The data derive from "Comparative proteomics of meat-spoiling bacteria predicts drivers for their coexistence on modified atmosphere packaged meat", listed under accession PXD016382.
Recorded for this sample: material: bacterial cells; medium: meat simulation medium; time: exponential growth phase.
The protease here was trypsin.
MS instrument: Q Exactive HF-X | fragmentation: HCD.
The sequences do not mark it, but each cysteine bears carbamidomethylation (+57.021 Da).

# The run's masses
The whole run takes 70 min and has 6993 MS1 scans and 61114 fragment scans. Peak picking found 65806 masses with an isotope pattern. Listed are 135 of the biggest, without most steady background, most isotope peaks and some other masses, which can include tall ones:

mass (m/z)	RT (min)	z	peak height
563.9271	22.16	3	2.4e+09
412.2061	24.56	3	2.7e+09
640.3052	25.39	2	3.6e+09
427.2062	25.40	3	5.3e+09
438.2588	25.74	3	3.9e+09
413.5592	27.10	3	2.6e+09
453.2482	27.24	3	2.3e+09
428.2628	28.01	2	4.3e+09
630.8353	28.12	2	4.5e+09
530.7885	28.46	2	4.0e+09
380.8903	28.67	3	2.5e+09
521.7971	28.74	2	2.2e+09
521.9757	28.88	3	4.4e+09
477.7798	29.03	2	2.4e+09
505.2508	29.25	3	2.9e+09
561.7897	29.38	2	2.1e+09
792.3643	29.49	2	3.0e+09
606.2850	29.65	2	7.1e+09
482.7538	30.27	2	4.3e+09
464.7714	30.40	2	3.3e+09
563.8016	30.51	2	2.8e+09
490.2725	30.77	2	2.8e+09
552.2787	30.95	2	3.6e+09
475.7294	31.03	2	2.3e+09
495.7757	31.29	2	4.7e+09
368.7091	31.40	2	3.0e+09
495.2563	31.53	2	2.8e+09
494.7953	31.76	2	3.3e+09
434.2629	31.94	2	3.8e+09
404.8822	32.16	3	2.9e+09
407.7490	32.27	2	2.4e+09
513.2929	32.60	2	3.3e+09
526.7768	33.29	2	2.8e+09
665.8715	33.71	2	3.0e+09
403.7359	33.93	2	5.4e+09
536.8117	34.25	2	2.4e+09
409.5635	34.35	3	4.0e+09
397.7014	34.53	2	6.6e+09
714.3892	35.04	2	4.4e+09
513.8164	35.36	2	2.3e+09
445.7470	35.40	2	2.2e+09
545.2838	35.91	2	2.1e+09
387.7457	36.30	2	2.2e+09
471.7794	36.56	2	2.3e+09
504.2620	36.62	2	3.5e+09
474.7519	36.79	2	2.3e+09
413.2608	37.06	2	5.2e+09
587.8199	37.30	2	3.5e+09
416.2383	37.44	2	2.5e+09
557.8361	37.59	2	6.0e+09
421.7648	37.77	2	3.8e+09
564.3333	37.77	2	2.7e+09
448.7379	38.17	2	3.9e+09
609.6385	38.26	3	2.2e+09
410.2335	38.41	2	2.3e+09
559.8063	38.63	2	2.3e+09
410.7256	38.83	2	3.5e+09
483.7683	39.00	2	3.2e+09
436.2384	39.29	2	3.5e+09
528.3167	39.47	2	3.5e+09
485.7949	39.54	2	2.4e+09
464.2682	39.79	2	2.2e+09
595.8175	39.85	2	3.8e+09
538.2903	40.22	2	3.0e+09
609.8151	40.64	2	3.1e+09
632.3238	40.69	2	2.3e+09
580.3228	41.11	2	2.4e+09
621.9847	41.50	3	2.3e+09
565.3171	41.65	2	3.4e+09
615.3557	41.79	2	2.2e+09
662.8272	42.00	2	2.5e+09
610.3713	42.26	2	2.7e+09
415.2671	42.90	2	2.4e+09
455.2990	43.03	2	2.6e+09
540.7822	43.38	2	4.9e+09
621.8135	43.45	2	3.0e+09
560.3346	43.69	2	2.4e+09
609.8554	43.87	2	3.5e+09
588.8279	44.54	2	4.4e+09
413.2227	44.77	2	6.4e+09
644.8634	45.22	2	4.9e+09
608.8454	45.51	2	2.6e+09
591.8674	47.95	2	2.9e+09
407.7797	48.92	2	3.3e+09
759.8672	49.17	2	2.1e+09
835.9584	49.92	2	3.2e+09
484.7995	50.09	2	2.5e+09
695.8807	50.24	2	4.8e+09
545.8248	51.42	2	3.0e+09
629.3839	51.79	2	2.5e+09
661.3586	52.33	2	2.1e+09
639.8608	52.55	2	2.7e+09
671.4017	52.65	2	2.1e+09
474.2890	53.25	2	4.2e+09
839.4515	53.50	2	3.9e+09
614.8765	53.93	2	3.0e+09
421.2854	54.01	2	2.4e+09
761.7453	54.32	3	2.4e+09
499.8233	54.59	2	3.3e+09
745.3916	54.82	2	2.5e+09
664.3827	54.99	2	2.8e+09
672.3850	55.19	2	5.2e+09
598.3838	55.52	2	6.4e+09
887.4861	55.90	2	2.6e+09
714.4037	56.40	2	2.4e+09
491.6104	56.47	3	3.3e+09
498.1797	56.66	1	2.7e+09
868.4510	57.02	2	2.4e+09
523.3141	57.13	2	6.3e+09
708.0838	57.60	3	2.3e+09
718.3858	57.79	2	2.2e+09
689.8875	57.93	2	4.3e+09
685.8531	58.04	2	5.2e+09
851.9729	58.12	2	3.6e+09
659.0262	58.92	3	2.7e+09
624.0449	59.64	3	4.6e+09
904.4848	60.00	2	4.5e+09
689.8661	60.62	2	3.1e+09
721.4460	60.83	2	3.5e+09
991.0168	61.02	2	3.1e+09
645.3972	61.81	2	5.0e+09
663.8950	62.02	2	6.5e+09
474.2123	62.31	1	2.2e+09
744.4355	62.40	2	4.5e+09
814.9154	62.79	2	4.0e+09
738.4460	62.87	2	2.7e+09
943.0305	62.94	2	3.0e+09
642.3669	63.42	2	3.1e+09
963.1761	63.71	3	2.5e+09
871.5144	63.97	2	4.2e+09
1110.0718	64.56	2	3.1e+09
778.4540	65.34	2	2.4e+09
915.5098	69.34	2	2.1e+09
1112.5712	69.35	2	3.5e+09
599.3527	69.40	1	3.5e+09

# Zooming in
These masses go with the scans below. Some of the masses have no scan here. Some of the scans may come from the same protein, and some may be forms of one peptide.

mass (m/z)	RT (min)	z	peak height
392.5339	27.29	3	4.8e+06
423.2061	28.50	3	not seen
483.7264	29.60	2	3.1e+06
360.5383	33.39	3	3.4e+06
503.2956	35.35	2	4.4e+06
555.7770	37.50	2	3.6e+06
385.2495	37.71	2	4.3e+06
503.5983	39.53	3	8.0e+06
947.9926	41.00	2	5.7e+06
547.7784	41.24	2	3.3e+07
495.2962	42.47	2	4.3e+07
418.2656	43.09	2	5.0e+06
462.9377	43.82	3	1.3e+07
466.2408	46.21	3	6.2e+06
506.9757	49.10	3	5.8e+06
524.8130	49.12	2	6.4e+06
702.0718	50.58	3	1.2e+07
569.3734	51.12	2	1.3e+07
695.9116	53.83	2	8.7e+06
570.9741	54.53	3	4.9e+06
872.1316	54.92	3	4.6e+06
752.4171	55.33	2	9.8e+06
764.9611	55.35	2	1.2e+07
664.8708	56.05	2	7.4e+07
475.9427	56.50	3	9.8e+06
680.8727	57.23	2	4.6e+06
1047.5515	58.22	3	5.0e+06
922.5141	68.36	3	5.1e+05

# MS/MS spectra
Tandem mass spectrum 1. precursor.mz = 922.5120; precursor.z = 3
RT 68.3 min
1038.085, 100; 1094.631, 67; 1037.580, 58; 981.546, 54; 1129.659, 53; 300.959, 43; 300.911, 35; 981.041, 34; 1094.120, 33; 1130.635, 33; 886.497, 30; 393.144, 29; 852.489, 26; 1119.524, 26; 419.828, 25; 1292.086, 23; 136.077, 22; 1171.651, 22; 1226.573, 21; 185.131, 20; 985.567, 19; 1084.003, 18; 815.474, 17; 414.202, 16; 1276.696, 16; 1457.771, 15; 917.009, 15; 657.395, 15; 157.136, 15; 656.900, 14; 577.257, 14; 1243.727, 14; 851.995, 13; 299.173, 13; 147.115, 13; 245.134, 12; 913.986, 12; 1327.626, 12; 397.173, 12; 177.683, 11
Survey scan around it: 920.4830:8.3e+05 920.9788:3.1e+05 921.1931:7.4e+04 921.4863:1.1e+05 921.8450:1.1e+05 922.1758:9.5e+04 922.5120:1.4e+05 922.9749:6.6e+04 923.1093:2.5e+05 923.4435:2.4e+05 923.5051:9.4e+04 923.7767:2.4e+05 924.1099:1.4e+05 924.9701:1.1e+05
Putative peptide: YDNLAILEEGYGIPLRPLLTFAER isolated at M+2 - 90%
Marked peaks:
| m/z | ion |
|---|---|
| 136.077 | imm(Y) |
| 299.173 | internal NLA |
| 393.144 | b3 |
| 414.202 | internal DNLA |
| 577.257 | b5 |
| 656.900 | y11²⁺ |
| 851.995 | y15²⁺ |
| 852.489 | y15²⁺ 13C |
| 981.041 | y17²⁺ |
| 981.546 | y17²⁺ 13C |
| 1037.580 | y18²⁺ |
| 1038.085 | y18²⁺ 13C |
| 1094.120 | y19²⁺ |
| 1094.631 | y19²⁺ 13C |
| 1129.659 | y20²⁺ |

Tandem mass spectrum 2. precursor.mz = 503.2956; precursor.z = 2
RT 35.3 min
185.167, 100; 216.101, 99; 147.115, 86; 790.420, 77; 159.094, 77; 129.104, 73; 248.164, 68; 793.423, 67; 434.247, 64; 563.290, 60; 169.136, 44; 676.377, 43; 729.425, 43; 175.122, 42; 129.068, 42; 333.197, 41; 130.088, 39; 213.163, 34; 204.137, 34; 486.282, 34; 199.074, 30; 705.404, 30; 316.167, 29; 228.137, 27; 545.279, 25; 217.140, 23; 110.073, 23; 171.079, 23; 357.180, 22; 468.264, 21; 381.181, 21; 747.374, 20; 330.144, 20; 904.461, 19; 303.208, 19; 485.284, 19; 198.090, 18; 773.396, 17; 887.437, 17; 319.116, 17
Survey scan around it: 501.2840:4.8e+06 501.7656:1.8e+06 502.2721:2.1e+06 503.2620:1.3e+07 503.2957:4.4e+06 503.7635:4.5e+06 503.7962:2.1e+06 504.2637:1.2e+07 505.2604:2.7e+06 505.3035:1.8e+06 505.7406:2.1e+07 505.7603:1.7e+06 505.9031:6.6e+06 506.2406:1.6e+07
Putative peptide: LVAM(ox)VEVTK - 90%
Marked peaks:
| m/z | ion |
|---|---|
| 130.088 | y1-NH3 |
| 147.115 | y1 |
| 185.167 | a2 |
| 213.163 | b2 |
| 248.164 | y2 |
| 793.423 | y7 |

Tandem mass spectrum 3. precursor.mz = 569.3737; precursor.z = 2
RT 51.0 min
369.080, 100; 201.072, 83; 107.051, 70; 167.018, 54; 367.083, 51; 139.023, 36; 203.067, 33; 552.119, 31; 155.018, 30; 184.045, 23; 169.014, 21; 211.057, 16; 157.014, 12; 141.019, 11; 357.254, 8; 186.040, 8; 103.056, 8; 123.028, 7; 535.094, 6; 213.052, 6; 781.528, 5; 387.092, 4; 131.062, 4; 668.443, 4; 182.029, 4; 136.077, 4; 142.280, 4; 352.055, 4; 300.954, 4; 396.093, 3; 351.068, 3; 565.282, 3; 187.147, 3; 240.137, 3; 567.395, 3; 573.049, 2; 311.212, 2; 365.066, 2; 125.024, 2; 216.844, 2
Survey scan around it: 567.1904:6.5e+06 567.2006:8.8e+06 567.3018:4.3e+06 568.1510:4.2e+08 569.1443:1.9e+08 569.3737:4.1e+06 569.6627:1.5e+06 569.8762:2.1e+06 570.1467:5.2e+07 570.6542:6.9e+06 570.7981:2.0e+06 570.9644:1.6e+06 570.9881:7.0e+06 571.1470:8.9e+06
Putative peptide: VGTVITPIPLK - 90%
Marked peaks:
| m/z | ion |
|---|---|
| 240.137 | b3-H2O |
| 357.254 | y3 |
| 567.395 | y5 |
| 668.443 | y6 |
| 781.528 | y7 |

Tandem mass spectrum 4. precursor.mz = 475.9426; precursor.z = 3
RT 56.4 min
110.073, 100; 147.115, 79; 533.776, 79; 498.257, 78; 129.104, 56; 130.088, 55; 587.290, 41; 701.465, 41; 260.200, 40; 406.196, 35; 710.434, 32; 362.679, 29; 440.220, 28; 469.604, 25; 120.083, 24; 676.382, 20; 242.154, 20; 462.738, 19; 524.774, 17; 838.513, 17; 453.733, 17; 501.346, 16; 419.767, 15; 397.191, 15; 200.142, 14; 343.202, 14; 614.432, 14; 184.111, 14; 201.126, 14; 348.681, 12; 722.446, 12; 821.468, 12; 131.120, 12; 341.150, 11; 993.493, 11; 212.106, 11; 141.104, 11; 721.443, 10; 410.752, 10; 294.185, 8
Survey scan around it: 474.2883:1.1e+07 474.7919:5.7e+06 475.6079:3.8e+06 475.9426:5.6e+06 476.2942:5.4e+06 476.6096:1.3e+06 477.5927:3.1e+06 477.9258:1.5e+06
Putative peptide: VEPNHLISQFLK isolated at M+1 - 30%
Marked peaks:
| m/z | ion |
|---|---|
| 110.073 | imm(H) |
| 120.083 | imm(F) |
| 130.088 | y1-NH3 |
| 147.115 | y1 |
| 201.126 | a2 |
| 260.200 | y2 |
| 440.220 | b4 |
| 469.604 | prec-H2O³⁺ |

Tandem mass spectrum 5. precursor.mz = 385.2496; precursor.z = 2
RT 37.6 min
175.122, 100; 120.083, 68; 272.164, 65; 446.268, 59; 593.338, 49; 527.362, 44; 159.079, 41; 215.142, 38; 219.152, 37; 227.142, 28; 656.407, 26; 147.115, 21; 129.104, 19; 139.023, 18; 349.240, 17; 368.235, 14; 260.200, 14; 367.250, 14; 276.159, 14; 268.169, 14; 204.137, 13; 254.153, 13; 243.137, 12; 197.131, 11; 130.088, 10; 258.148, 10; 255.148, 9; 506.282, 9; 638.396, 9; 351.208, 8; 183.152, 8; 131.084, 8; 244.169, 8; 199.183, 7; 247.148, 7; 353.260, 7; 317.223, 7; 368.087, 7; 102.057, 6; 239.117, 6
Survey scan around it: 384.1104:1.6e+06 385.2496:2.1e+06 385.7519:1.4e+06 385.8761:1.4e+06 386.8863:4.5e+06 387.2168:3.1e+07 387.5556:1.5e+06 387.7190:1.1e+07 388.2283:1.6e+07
Putative peptide: LEGPIIK - 95%
Marked peaks:
| m/z | ion |
|---|---|
| 102.057 | imm(E) |
| 129.104 | y1-H2O |
| 130.088 | y1-NH3 |
| 147.115 | y1 |
| 215.142 | a2 |
| 243.137 | b2 |
| 260.200 | y2 |
| 268.169 | internal GPI |
| 272.164 | a3 |
| 527.362 | y5 |
| 638.396 | y6-H2O |
| 656.407 | y6 |

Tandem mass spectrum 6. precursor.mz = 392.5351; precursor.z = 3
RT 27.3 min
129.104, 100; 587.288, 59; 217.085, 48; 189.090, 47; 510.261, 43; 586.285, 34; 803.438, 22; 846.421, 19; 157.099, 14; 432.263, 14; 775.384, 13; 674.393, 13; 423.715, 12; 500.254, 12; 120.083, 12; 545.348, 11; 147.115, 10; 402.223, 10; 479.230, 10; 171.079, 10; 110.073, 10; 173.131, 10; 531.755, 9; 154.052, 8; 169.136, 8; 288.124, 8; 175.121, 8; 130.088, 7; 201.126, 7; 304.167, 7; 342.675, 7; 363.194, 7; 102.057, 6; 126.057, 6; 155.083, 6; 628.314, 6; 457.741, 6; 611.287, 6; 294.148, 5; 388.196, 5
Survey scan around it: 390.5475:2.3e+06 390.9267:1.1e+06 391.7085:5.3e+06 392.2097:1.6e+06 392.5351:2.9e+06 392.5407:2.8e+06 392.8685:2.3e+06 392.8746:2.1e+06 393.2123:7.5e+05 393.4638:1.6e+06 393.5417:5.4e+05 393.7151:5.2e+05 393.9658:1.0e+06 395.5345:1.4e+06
Putative peptide: LSEAFQHSEK - 99%
Marked peaks:
| m/z | ion |
|---|---|
| 102.057 | imm(E) |
| 110.073 | imm(H) |
| 120.083 | imm(F) |
| 129.104 | y1-H2O |
| 130.088 | y1-NH3 |
| 147.115 | y1 |
| 173.131 | a2 |
| 201.126 | b2 |
| 288.124 | internal SEA |
| 363.194 | y3 |
| 388.196 | y6²⁺ |
| 423.715 | y7²⁺ |
| 479.230 | y8-H2O²⁺ |
| 500.254 | y4 |
| 531.755 | y9²⁺ |
| 611.287 | y5-NH3 |
| 628.314 | y5 |
| 775.384 | y6 |
| 846.421 | y7 |

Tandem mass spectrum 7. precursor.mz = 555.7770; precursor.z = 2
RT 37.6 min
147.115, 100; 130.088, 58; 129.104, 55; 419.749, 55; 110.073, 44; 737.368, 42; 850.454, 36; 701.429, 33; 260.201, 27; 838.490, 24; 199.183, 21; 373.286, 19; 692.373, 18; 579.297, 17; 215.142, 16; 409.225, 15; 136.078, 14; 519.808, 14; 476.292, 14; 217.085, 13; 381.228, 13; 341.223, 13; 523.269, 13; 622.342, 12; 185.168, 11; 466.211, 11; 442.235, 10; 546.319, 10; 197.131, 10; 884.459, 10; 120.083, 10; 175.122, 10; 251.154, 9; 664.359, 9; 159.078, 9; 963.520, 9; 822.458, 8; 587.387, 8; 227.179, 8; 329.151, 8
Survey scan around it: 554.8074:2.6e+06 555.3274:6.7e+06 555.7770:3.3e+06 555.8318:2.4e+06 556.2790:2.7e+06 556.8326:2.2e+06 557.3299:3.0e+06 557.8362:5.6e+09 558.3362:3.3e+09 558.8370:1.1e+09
Putative peptide: TDVM(ox)MITQR - 60%; alternatively TDVMM(ox)ITQR - 30%
The peaks do not settle the modification site.
Marked peaks, taking the likeliest candidate:
| m/z | ion |
|---|---|
| 175.122 | y1 |
| 217.085 | b2 |

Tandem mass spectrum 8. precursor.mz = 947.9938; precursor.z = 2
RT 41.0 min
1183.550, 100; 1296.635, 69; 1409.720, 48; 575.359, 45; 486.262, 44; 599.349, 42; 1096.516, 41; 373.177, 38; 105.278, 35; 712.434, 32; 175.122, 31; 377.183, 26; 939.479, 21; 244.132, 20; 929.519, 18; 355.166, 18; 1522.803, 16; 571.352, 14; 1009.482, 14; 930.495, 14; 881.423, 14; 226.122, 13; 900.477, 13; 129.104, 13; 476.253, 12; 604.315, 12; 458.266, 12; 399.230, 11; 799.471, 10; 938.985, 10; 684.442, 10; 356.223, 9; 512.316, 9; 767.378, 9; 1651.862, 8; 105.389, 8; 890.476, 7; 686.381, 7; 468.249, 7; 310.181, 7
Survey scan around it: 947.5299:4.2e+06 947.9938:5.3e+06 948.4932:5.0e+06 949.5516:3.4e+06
Putative peptide: DKEILLSSQNYQVSDR - 99%
Marked peaks:
| m/z | ion |
|---|---|
| 175.122 | y1 |
| 226.122 | b2-H2O |
| 244.132 | b2 |
| 355.166 | b3-H2O |
| 356.223 | internal EIL |
| 373.177 | b3 |
| 377.183 | y3 |
| 458.266 | a4 |
| 468.249 | b4-H2O |
| 476.253 | y4 |
| 486.262 | b4 |
| 571.352 | a5 |
| 599.349 | b5 |
| 604.315 | y5 |
| 684.442 | a6 |
| 712.434 | b6 |
| 767.378 | y6 |
| 799.471 | b7 |
| 881.423 | y7 |
| 890.476 | y15²⁺ |
| 938.985 | prec-H2O²⁺ |
| 939.479 | prec-NH3²⁺ |
| 1009.482 | y8 |
| 1096.516 | y9 |
| 1183.550 | y10 |
| 1296.635 | y11 |
| 1409.720 | y12 |
| 1522.803 | y13 |
| 1651.862 | y14 |

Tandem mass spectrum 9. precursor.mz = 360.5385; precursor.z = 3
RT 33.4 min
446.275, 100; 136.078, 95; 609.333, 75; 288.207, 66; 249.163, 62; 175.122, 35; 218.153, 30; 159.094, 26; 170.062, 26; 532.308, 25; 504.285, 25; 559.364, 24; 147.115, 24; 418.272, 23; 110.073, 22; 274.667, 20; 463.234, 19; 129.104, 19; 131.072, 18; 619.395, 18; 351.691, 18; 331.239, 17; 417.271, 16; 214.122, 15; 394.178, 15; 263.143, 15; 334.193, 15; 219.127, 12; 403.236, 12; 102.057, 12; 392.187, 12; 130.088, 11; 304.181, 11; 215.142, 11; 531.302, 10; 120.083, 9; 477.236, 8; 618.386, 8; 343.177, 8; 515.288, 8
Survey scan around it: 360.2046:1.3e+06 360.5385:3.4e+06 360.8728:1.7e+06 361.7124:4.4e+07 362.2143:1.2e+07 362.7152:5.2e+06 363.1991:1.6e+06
Putative peptide: PVHEITDLR - 80%; alternatively PVHELTDIR - 20%
The I/L forms fit the peaks equally well.
Marked peaks, taking the likeliest candidate:
| m/z | ion |
|---|---|
| 102.057 | imm(E) |
| 110.073 | imm(H) |
| 175.122 | y1 |
| 288.207 | y2 |
| 334.193 | b3 |
| 403.236 | y3 |
| 463.234 | b4 |
| 504.285 | y4 |

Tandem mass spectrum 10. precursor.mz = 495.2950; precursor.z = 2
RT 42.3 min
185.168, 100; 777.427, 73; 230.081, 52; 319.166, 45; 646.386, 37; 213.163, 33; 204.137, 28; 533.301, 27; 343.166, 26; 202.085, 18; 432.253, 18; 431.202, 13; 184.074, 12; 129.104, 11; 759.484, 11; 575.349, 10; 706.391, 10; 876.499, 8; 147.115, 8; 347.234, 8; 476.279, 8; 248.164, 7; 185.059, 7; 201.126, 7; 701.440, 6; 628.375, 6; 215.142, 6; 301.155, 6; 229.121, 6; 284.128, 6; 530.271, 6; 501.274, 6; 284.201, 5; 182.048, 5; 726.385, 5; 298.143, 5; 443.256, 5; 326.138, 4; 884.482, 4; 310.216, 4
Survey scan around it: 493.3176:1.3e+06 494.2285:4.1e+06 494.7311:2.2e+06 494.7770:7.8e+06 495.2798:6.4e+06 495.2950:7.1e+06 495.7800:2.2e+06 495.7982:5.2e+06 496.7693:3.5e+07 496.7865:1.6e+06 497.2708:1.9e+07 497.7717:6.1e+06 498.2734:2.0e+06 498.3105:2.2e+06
Relative to scan 2, the neutral mass is about 16.00 Da lighter. Recurring here: scan 2's b2, y1 and y2. Moved by the same mass: scan 2's y7 to 777.427.
Putative peptide: LVAMVEVTK - 99%
Marked peaks:
| m/z | ion |
|---|---|
| 129.104 | y1-H2O |
| 147.115 | y1 |
| 185.168 | a2 |
| 201.126 | internal VT |
| 213.163 | b2 |
| 229.121 | internal VE |
| 248.164 | y2 |
| 284.201 | b3 |
| 347.234 | y3 |
| 431.202 | internal AMVE |
| 476.279 | y4 |
| 575.349 | y5 |
| 706.391 | y6 |
| 777.427 | y7 |
| 876.499 | y8 |

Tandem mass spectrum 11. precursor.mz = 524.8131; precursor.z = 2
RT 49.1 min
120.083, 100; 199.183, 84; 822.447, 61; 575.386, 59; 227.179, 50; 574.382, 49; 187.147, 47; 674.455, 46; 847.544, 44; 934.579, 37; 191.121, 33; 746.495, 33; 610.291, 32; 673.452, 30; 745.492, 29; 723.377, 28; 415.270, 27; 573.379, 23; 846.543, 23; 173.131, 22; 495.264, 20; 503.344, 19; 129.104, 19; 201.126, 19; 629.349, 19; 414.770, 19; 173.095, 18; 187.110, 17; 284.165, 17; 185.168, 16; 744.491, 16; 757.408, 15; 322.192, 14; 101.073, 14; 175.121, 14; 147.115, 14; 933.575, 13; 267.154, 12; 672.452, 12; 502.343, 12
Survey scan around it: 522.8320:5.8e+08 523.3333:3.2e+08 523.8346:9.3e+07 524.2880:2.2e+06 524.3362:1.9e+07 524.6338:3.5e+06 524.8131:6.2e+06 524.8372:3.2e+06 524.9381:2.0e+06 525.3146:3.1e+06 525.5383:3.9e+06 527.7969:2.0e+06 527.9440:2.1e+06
Putative peptide: LIVIDGGFSK - 99%
Marked peaks:
| m/z | ion |
|---|---|
| 120.083 | imm(F) |
| 129.104 | y1-H2O |
| 147.115 | y1 |
| 199.183 | a2 |
| 227.179 | b2 |
| 495.264 | y5 |
| 610.291 | y6 |
| 723.377 | y7 |
| 822.447 | y8 |

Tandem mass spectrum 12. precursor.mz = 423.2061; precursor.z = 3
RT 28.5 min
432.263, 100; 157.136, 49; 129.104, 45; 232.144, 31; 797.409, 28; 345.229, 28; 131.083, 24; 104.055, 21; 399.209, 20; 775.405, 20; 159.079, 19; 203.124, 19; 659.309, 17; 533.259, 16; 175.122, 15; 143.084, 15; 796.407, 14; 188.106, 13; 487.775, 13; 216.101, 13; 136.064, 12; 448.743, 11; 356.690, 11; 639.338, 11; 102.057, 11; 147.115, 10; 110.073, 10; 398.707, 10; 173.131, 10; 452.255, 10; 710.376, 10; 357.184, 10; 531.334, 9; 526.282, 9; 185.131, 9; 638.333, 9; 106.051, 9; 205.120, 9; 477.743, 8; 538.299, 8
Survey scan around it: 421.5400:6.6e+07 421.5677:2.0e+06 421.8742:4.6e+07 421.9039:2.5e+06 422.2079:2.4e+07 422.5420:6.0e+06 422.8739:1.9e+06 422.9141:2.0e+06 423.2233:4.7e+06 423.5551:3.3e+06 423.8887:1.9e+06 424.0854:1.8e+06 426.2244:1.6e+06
Putative peptide: EEGYEIDSIGR - 40%
Marked peaks:
| m/z | ion |
|---|---|
| 102.057 | a1 |
| 175.122 | y1 |
| 232.144 | y2 |
| 345.229 | y3 |
| 432.263 | y4 |

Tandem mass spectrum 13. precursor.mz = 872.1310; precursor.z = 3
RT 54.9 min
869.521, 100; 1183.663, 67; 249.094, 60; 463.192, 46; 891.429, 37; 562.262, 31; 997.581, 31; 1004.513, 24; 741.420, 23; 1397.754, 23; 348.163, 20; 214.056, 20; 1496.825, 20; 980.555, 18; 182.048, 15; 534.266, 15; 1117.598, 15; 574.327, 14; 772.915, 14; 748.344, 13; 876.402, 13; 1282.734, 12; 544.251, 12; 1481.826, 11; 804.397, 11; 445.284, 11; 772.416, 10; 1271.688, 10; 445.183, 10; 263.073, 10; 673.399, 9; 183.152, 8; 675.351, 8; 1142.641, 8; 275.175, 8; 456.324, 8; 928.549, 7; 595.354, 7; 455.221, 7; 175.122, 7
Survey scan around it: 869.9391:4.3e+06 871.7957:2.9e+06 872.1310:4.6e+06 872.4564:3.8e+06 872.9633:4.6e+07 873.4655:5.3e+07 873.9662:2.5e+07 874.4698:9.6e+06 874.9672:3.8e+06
Putative peptide: AKELADQDLIGDGAVLISEEQTAAR isolated at M+1 - 90%
Marked peaks:
| m/z | ion |
|---|---|
| 175.122 | y1 |
| 675.351 | y6 |
| 804.397 | y7 |
| 891.429 | y8 |
| 1004.513 | y9 |
| 1117.598 | y10 |

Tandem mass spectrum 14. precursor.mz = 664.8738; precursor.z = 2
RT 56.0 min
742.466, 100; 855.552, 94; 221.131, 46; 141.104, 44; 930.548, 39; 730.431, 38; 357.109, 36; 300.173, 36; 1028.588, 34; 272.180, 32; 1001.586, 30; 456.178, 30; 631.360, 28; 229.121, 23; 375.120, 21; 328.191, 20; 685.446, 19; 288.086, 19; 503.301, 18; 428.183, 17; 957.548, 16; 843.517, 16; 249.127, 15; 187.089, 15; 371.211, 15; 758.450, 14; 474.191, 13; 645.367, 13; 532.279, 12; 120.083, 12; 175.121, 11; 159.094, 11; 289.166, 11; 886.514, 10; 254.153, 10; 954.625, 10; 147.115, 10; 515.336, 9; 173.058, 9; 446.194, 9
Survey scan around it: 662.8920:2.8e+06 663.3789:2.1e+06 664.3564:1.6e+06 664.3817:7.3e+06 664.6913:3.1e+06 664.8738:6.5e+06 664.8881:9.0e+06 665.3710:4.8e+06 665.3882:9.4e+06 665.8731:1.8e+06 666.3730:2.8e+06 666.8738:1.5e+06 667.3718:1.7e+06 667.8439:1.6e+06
Putative peptide: DGDSVIGGLLINR - 99%
Marked peaks:
| m/z | ion |
|---|---|
| 173.058 | b2 |
| 175.121 | y1 |
| 288.086 | b3 |
| 289.166 | y2 |
| 357.109 | b4-H2O |
| 375.120 | b4 |
| 446.194 | a5 |
| 456.178 | b5-H2O |
| 474.191 | b5 |
| 515.336 | y4 |
| 685.446 | y6 |
| 742.466 | y7 |
| 855.552 | y8 |
| 954.625 | y9 |
Likely interfering peptide: LWAAQLINAAEK [z=2] - y1 147.115, b2 300.173, b3 371.211, y5 532.279, y6 645.367, y7 758.450, y8 886.514, y9 957.548, y10 1028.588

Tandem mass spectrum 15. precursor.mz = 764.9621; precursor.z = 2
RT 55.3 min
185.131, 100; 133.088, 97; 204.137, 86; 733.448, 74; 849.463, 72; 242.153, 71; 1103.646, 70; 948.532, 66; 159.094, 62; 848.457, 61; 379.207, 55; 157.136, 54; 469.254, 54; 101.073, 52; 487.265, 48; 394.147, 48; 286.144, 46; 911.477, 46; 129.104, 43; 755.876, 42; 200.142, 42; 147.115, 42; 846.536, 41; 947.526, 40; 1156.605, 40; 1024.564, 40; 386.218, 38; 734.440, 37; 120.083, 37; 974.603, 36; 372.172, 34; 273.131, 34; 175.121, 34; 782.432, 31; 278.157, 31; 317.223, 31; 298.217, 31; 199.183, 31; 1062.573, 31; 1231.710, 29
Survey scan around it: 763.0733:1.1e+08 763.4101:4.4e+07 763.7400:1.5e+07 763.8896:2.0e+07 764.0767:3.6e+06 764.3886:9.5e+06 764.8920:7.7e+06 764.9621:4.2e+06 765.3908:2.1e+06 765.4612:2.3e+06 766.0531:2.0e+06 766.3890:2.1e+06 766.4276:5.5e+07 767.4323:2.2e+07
Putative peptide: ALLQEQLTTTLIGK - 99%
Marked peaks:
| m/z | ion |
|---|---|
| 101.073 | imm(Q) |
| 129.104 | y1-H2O |
| 147.115 | y1 |
| 157.136 | a2 |
| 185.131 | b2 |
| 204.137 | y2 |
| 298.217 | b3 |
| 317.223 | y3 |
| 846.536 | y8 |
| 974.603 | y9 |
| 1103.646 | y10 |
| 1231.710 | y11 |

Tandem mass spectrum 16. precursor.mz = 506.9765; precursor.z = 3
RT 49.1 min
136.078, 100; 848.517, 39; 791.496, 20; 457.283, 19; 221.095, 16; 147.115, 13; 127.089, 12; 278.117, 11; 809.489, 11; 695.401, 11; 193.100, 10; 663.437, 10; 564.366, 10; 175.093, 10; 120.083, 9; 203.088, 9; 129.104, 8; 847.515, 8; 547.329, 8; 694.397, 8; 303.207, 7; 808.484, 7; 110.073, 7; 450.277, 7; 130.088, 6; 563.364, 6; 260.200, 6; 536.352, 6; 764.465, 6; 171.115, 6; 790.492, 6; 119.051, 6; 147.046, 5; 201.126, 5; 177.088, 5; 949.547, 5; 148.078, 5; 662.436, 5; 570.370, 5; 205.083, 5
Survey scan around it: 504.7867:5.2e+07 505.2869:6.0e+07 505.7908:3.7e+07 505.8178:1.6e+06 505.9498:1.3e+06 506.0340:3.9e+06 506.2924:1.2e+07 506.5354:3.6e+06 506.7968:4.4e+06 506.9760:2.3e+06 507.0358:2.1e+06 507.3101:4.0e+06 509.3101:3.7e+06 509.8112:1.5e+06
Putative peptide: KASAVIGQDIYLLK - 90%
Marked peaks:
| m/z | ion |
|---|---|
| 129.104 | y1-H2O |
| 130.088 | y1-NH3 |
| 136.078 | imm(Y) |
| 147.115 | y1 |
| 260.200 | y2 |
| 457.283 | b5 |
| 536.352 | y4 |
| 570.370 | b6 |
| 764.465 | y6 |
| 949.547 | y8 |
Likely interfering peptide: YGGAVLFGVK [z=2] - b2 221.095, b3 278.117, y3 303.207, y4 450.277, y5 563.364, y6 662.436, y8 790.492, y9 847.515

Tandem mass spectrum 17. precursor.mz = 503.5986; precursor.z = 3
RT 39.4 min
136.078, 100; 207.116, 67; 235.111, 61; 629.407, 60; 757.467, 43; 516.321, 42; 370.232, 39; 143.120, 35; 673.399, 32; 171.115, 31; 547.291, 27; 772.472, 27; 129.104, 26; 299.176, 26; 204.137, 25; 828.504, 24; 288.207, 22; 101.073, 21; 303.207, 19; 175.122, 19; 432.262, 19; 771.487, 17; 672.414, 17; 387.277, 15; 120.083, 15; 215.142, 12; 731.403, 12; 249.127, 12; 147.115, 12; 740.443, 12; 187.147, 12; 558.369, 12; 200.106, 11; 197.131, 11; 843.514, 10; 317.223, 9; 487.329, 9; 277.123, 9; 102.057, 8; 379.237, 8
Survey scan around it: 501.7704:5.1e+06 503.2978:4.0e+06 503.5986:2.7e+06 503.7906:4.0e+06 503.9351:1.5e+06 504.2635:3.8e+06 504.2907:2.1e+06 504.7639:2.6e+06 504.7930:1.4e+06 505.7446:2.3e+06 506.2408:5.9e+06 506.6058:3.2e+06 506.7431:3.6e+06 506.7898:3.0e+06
Putative peptide: LKEEGYEIDSIGR - 90%
Marked peaks:
| m/z | ion |
|---|---|
| 136.078 | imm(Y) |
| 175.122 | y1 |
| 432.262 | y4 |
| 547.291 | y5 |

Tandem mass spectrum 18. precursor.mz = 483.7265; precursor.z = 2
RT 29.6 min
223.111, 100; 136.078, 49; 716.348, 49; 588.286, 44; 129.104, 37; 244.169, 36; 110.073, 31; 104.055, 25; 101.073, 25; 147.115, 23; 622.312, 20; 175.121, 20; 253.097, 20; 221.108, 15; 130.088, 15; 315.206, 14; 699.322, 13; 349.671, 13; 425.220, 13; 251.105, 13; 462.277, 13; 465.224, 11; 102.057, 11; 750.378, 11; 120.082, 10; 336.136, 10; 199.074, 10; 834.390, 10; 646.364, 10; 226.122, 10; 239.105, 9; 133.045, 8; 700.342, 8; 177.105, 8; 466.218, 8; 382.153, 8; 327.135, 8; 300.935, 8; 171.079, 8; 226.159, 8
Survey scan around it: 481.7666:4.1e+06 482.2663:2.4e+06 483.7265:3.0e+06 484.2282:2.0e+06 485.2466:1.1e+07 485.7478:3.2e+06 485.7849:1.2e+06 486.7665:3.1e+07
Putative peptide: ESGACFAPK - 99%
Marked peaks:
| m/z | ion |
|---|---|
| 102.057 | a1 |
| 120.082 | imm(F) |
| 129.104 | y1-H2O |
| 130.088 | y1-NH3 |
| 133.045 | imm(C(cam)) |
| 147.115 | y1 |
| 199.074 | b2-H2O |
| 226.159 | y2-H2O |
| 244.169 | y2 |
| 315.206 | y3 |
| 327.135 | b4-H2O |
| 462.277 | y4 |
| 622.312 | y5 |
| 750.378 | y7 |

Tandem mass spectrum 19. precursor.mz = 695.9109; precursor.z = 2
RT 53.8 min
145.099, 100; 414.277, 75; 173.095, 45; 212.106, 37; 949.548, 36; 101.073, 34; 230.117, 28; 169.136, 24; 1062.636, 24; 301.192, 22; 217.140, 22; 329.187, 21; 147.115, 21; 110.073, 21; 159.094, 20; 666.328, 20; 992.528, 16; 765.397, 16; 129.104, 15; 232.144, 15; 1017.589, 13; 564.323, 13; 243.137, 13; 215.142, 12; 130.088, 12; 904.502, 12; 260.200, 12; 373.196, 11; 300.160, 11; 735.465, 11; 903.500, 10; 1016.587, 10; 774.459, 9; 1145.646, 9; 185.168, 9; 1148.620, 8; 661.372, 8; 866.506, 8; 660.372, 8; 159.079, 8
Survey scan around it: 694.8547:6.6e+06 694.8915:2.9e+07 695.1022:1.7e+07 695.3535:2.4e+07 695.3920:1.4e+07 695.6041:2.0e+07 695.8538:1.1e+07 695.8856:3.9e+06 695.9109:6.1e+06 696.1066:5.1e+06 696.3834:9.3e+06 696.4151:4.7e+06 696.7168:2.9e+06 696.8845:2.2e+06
Against scan 16, this peptide measures about 128.10 Da lighter. Shared peaks include that scan's y1, y2 and y8. Moved by the same mass: scan 16's b5 to 329.187 (b4 here).
Putative peptide: ASAVIGQDIYLLK - 99%
Marked peaks:
| m/z | ion |
|---|---|
| 101.073 | imm(Q) |
| 129.104 | y1-H2O |
| 130.088 | y1-NH3 |
| 147.115 | y1 |
| 159.079 | b2 |
| 212.106 | b3-H2O |
| 230.117 | b3 |
| 260.200 | y2 |
| 301.192 | a4 |
| 329.187 | b4 |
| 949.548 | y8 |
| 1062.636 | y9 |
Likely interfering peptide: LEGVNLVYVGDGR [z=2] - y2 232.144, b2 243.137, b3 300.160, y6 666.328, y7 765.397, y9 992.528, y11 1148.620

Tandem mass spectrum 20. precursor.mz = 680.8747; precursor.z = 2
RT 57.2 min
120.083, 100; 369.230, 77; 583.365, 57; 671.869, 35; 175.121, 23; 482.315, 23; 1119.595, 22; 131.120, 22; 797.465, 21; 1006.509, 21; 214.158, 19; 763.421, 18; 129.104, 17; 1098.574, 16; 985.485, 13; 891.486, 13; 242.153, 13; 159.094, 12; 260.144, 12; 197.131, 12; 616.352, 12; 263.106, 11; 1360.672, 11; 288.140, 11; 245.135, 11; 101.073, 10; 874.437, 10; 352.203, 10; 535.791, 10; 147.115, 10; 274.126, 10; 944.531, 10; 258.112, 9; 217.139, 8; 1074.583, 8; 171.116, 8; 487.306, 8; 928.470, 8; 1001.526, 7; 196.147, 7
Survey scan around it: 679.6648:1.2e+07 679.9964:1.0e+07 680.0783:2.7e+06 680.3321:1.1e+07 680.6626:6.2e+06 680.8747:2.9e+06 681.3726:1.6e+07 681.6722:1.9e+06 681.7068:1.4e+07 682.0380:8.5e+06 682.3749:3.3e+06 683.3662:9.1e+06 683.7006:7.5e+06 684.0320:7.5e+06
Putative peptide: QLLDQFEQALR - 99%
Marked peaks:
| m/z | ion |
|---|---|
| 101.073 | a1 |
| 120.083 | imm(F) |
| 175.121 | y1 |
| 214.158 | a2 |
| 242.153 | b2 |
| 258.112 | internal EQ |
| 487.306 | y4 |
| 616.352 | y5 |
| 671.869 | prec-H2O²⁺ |
| 763.421 | y6 |
| 874.437 | b7 |
| 891.486 | y7 |
| 985.485 | b8-NH3 |
| 1006.509 | y8 |
| 1119.595 | y9 |
Likely interfering peptide: LGFGVTHSEGLFDVTIPPR [z=3] - b2 171.116, y3 369.230, y4 482.315, y5 583.365, y7 797.465, b9 928.470, y8 944.531, b11 1098.574, b13 1360.672

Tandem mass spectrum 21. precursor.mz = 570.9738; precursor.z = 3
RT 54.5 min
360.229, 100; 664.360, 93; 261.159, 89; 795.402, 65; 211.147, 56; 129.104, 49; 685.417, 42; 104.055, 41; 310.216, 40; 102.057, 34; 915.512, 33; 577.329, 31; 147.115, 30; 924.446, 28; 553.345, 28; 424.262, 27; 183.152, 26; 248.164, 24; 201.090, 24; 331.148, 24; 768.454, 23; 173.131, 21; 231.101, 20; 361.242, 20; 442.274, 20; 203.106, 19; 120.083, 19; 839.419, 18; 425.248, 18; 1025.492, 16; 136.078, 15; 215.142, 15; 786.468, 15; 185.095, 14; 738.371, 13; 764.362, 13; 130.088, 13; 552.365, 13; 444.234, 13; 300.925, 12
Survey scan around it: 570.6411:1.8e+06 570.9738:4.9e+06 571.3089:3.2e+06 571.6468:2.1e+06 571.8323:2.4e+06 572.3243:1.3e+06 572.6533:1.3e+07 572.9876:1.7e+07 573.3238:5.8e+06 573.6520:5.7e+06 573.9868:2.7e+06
Putative peptide: KLCGILTEMSSELTK isolated at M+1 - 99%
Marked peaks:
| m/z | ion |
|---|---|
| 102.057 | imm(E) |
| 104.055 | imm(M) |
| 129.104 | y1-H2O |
| 130.088 | y1-NH3 |
| 147.115 | y1 |
| 248.164 | y2 |
| 331.148 | internal LCG |
| 444.234 | internal LCGI |
| 577.329 | y5 |
| 664.360 | y6 |
| 685.417 | b6 |
| 768.454 | b7-H2O |
| 786.468 | b7 |
| 795.402 | y7 |
| 915.512 | b8 |
| 924.446 | y8 |
| 1025.492 | y9 |

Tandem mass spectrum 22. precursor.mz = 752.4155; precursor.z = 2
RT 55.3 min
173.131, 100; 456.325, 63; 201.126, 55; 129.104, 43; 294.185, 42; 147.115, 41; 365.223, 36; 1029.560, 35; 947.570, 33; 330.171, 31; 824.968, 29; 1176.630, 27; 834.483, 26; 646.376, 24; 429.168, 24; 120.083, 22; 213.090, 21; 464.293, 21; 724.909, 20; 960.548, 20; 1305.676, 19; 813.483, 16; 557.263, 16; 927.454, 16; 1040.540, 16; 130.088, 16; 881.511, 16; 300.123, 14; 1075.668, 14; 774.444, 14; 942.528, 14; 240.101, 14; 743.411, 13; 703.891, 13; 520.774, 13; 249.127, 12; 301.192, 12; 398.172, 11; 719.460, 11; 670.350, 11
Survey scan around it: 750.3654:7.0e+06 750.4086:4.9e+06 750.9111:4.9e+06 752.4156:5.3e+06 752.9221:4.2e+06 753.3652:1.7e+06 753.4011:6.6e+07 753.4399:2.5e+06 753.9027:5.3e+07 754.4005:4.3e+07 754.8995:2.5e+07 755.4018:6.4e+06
Putative peptide: TRGFEAVPTQNRK - 20%; alternatively NLVNDIEIDIAFK - 15%
More than one sequence is compatible with the scan.
Marked peaks, taking the likeliest candidate:
| m/z | ion |
|---|---|
| 120.083 | imm(F) |
| 130.088 | y1-NH3 |
| 147.115 | y1 |
| 646.376 | y5 |
| 670.350 | b12-H2O²⁺ |
| 743.411 | y6 |

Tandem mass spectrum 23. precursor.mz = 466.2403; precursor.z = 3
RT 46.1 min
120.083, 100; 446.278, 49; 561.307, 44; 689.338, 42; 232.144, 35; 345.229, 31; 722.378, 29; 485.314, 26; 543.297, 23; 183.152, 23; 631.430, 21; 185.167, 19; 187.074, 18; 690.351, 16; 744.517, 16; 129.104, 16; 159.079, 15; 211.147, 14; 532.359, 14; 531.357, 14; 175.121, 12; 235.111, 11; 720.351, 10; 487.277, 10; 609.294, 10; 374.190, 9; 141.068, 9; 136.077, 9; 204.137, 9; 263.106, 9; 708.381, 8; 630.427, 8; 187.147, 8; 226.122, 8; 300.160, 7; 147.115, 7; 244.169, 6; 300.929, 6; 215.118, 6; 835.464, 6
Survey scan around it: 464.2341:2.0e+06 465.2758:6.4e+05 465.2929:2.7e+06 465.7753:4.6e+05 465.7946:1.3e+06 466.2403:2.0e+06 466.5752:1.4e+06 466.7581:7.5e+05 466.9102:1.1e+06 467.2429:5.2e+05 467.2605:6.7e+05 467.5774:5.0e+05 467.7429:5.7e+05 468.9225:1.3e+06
Putative peptide: KMNLSDFDTLGR - 99%
Marked peaks:
| m/z | ion |
|---|---|
| 120.083 | imm(F) |
| 175.121 | y1 |
| 215.118 | y2-NH3 |
| 232.144 | y2 |
| 235.111 | internal DF-CO |
| 263.106 | internal DF |
| 345.229 | y3 |
| 374.190 | b3 |
| 446.278 | y4 |
| 487.277 | b4 |
| 543.297 | y5-H2O |
| 561.307 | y5 |
| 689.338 | b6 |
| 708.381 | y6 |

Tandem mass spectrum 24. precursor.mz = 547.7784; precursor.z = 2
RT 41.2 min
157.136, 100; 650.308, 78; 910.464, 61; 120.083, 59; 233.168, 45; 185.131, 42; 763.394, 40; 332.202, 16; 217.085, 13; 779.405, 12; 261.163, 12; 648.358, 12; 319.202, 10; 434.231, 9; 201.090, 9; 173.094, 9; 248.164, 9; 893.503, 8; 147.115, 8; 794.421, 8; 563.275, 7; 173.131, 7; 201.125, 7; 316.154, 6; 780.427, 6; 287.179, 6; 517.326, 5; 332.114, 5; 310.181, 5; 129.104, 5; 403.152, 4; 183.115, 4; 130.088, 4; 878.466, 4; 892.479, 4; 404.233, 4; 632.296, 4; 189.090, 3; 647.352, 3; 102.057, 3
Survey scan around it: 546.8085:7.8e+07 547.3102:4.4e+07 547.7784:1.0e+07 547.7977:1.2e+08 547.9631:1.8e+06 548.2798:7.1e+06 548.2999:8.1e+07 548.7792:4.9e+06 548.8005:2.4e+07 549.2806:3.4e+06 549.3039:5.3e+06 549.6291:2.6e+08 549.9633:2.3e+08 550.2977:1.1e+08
Putative peptide: TDVMMITQR - 90%
Marked peaks:
| m/z | ion |
|---|---|
| 189.090 | a2 |
| 217.085 | b2 |
| 316.154 | b3 |
| 404.233 | y3 |
| 517.326 | y4 |
| 648.358 | y5 |
| 779.405 | y6 |
| 878.466 | y7 |
Likely interfering peptide: AIFISEDATK [z=2] - y1 147.115, b2 185.131, y2 248.164, y3 319.202, b3 332.202, y4 434.231, y5 563.275, y6 650.308, y7 763.394, y8 910.464

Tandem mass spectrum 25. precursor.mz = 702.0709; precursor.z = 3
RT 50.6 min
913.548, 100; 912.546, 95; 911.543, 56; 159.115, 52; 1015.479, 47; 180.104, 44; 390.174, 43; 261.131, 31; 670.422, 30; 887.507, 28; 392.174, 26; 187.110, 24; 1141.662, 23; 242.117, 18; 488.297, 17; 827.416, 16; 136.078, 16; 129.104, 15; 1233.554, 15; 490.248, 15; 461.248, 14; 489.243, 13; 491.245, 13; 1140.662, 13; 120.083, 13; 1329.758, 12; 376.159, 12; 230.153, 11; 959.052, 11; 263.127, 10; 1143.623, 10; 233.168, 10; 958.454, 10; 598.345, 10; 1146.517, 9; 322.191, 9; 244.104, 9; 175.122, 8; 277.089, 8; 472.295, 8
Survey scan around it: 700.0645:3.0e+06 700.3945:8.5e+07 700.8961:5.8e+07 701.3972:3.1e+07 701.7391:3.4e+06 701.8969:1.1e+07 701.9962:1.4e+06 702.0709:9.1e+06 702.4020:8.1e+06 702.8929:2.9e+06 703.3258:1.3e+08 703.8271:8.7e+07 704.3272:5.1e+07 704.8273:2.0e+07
Putative peptide: no peptide assigned

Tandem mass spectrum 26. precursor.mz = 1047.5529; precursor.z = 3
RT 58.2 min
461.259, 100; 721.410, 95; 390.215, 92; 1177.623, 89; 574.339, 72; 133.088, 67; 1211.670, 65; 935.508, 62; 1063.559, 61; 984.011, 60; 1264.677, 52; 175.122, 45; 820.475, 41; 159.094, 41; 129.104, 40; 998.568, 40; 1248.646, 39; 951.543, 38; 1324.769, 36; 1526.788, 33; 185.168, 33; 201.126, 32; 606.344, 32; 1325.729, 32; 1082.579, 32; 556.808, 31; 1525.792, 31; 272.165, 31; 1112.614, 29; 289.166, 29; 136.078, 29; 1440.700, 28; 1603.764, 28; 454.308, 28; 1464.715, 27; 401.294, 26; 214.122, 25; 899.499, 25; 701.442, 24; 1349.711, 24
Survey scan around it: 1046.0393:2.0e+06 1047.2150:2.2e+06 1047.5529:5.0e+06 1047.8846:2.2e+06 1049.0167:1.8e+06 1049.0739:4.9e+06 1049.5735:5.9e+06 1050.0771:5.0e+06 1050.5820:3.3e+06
Putative peptide: LKQATDELVNVIYSTDTANQDVFLATNR isolated at M+1 - 98%
Marked peaks:
| m/z | ion |
|---|---|
| 136.078 | imm(Y) |
| 175.122 | y1 |
| 214.122 | internal VN |
| 289.166 | y2 |
| 390.215 | y3 |
| 461.259 | y4 |
| 556.808 | b10²⁺ |
| 574.339 | y5 |
| 606.344 | b11²⁺ |
| 721.410 | y6 |
| 820.475 | y7 |
| 899.499 | b8 |
| 935.508 | y8 |
| 998.568 | b9 |
| 1063.559 | y9 |
| 1112.614 | b10 |
| 1177.623 | y21²⁺ |
| 1211.670 | b11 |
| 1248.646 | y11 |
| 1324.769 | b12 |
| 1349.711 | y12 |
| 1464.715 | y13 |

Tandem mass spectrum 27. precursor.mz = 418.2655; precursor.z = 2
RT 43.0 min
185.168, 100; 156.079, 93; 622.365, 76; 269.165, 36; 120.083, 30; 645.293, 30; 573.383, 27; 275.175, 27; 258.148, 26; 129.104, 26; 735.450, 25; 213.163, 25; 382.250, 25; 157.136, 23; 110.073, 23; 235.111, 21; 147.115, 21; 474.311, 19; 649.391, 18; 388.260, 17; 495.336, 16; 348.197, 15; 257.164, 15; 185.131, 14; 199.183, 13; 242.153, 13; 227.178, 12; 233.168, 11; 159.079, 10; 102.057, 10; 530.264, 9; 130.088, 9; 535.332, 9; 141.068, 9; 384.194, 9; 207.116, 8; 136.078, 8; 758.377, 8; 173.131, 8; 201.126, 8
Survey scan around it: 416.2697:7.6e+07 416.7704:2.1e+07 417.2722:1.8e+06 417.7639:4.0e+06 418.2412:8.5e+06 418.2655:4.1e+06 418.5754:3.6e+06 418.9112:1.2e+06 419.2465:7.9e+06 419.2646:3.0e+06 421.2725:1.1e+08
Putative peptide: VLSFIQK isolated at M+1 - 99%
Marked peaks:
| m/z | ion |
|---|---|
| 120.083 | imm(F) |
| 129.104 | y1-H2O |
| 130.088 | y1-NH3 |
| 147.115 | y1 |
| 173.131 | internal LS-CO |
| 185.168 | a2 |
| 201.126 | internal LS |
| 207.116 | internal SF-CO |
| 213.163 | b2 |
| 235.111 | internal SF |
| 242.153 | internal IQ |
| 257.164 | y2-H2O |
| 258.148 | y2-NH3 |
| 275.175 | y2 |
| 348.197 | internal LSF |
| 388.260 | y3 |
| 535.332 | y4 |
| 622.365 | y5 |
| 735.450 | y6 |

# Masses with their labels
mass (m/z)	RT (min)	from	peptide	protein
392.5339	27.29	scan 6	LSEAFQHSEK	fbp
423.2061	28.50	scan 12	EEGYEIDSIGR (only a guess)	birA, if the peptide is right
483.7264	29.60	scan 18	ESGACFAPK	fbp
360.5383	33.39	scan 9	PVHEITDLR (I or L uncertain)	parC
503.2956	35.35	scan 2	LVAM(ox)VEVTK	parC
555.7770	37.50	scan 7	TDVM(ox)MITQR (site uncertain)	parC
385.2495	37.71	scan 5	LEGPIIK	fbp
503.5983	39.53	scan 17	LKEEGYEIDSIGR	birA
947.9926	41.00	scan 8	DKEILLSSQNYQVSDR	parC
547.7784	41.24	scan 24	TDVMMITQR	parC
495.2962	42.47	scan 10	LVAMVEVTK	parC
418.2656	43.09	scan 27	VLSFIQK isolated at M+1	birA
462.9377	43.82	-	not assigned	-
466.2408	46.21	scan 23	KMNLSDFDTLGR	parC
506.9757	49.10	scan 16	KASAVIGQDIYLLK	birA
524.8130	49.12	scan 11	LIVIDGGFSK	fbp
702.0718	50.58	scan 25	not assigned	-
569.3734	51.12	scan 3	VGTVITPIPLK	NfeD family protein (A0AAW8RAA7)
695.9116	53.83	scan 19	ASAVIGQDIYLLK	birA
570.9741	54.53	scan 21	KLCGILTEMSSELTK isolated at M+1	birA
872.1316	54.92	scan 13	AKELADQDLIGDGAVLISEEQTAAR isolated at M+1	birA
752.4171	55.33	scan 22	TRGFEAVPTQNRK (only a guess)	-
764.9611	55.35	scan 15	ALLQEQLTTTLIGK	birA
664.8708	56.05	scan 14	DGDSVIGGLLINR	parC
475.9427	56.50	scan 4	VEPNHLISQFLK isolated at M+1 (only a guess)	a variant or close relative of birA, if the peptide is right
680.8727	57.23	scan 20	QLLDQFEQALR	fbp
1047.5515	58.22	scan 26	LKQATDELVNVIYSTDTANQDVFLATNR isolated at M+1	parC
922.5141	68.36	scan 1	YDNLAILEEGYGIPLRPLLTFAER isolated at M+2	fbp

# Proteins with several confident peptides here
- Scans 1, 5, 6, 11, 18 and 20: 6 peptides of Fructose-1,6-bisphosphatase class 3 (fbp, A0A7Z8D449). These scans cover residues 253-276, 281-289, 319-325, 384-393, 443-453 and 556-565 of its 653 residues.
- Scans 2, 7, 8, 9, 10, 14, 23, 24 and 26: 7 peptides of DNA topoisomerase 4 subunit A (parC, A0A7Z8CX63). These scans cover residues 564-572, 640-667, 695-707, 712-720, 725-736, 754-762 and 773-788 of its 822 residues.
- Scans 13, 15, 16, 17, 19, 21 and 27: 7 peptides of Bifunctional ligase/repressor BirA (birA, A0A7Z8CZF4). These scans cover residues 8-14, 43-55, 68-81, 96-120, 185-199 and 272-285 of its 330 residues. Scans 4 and 12 may belong here too.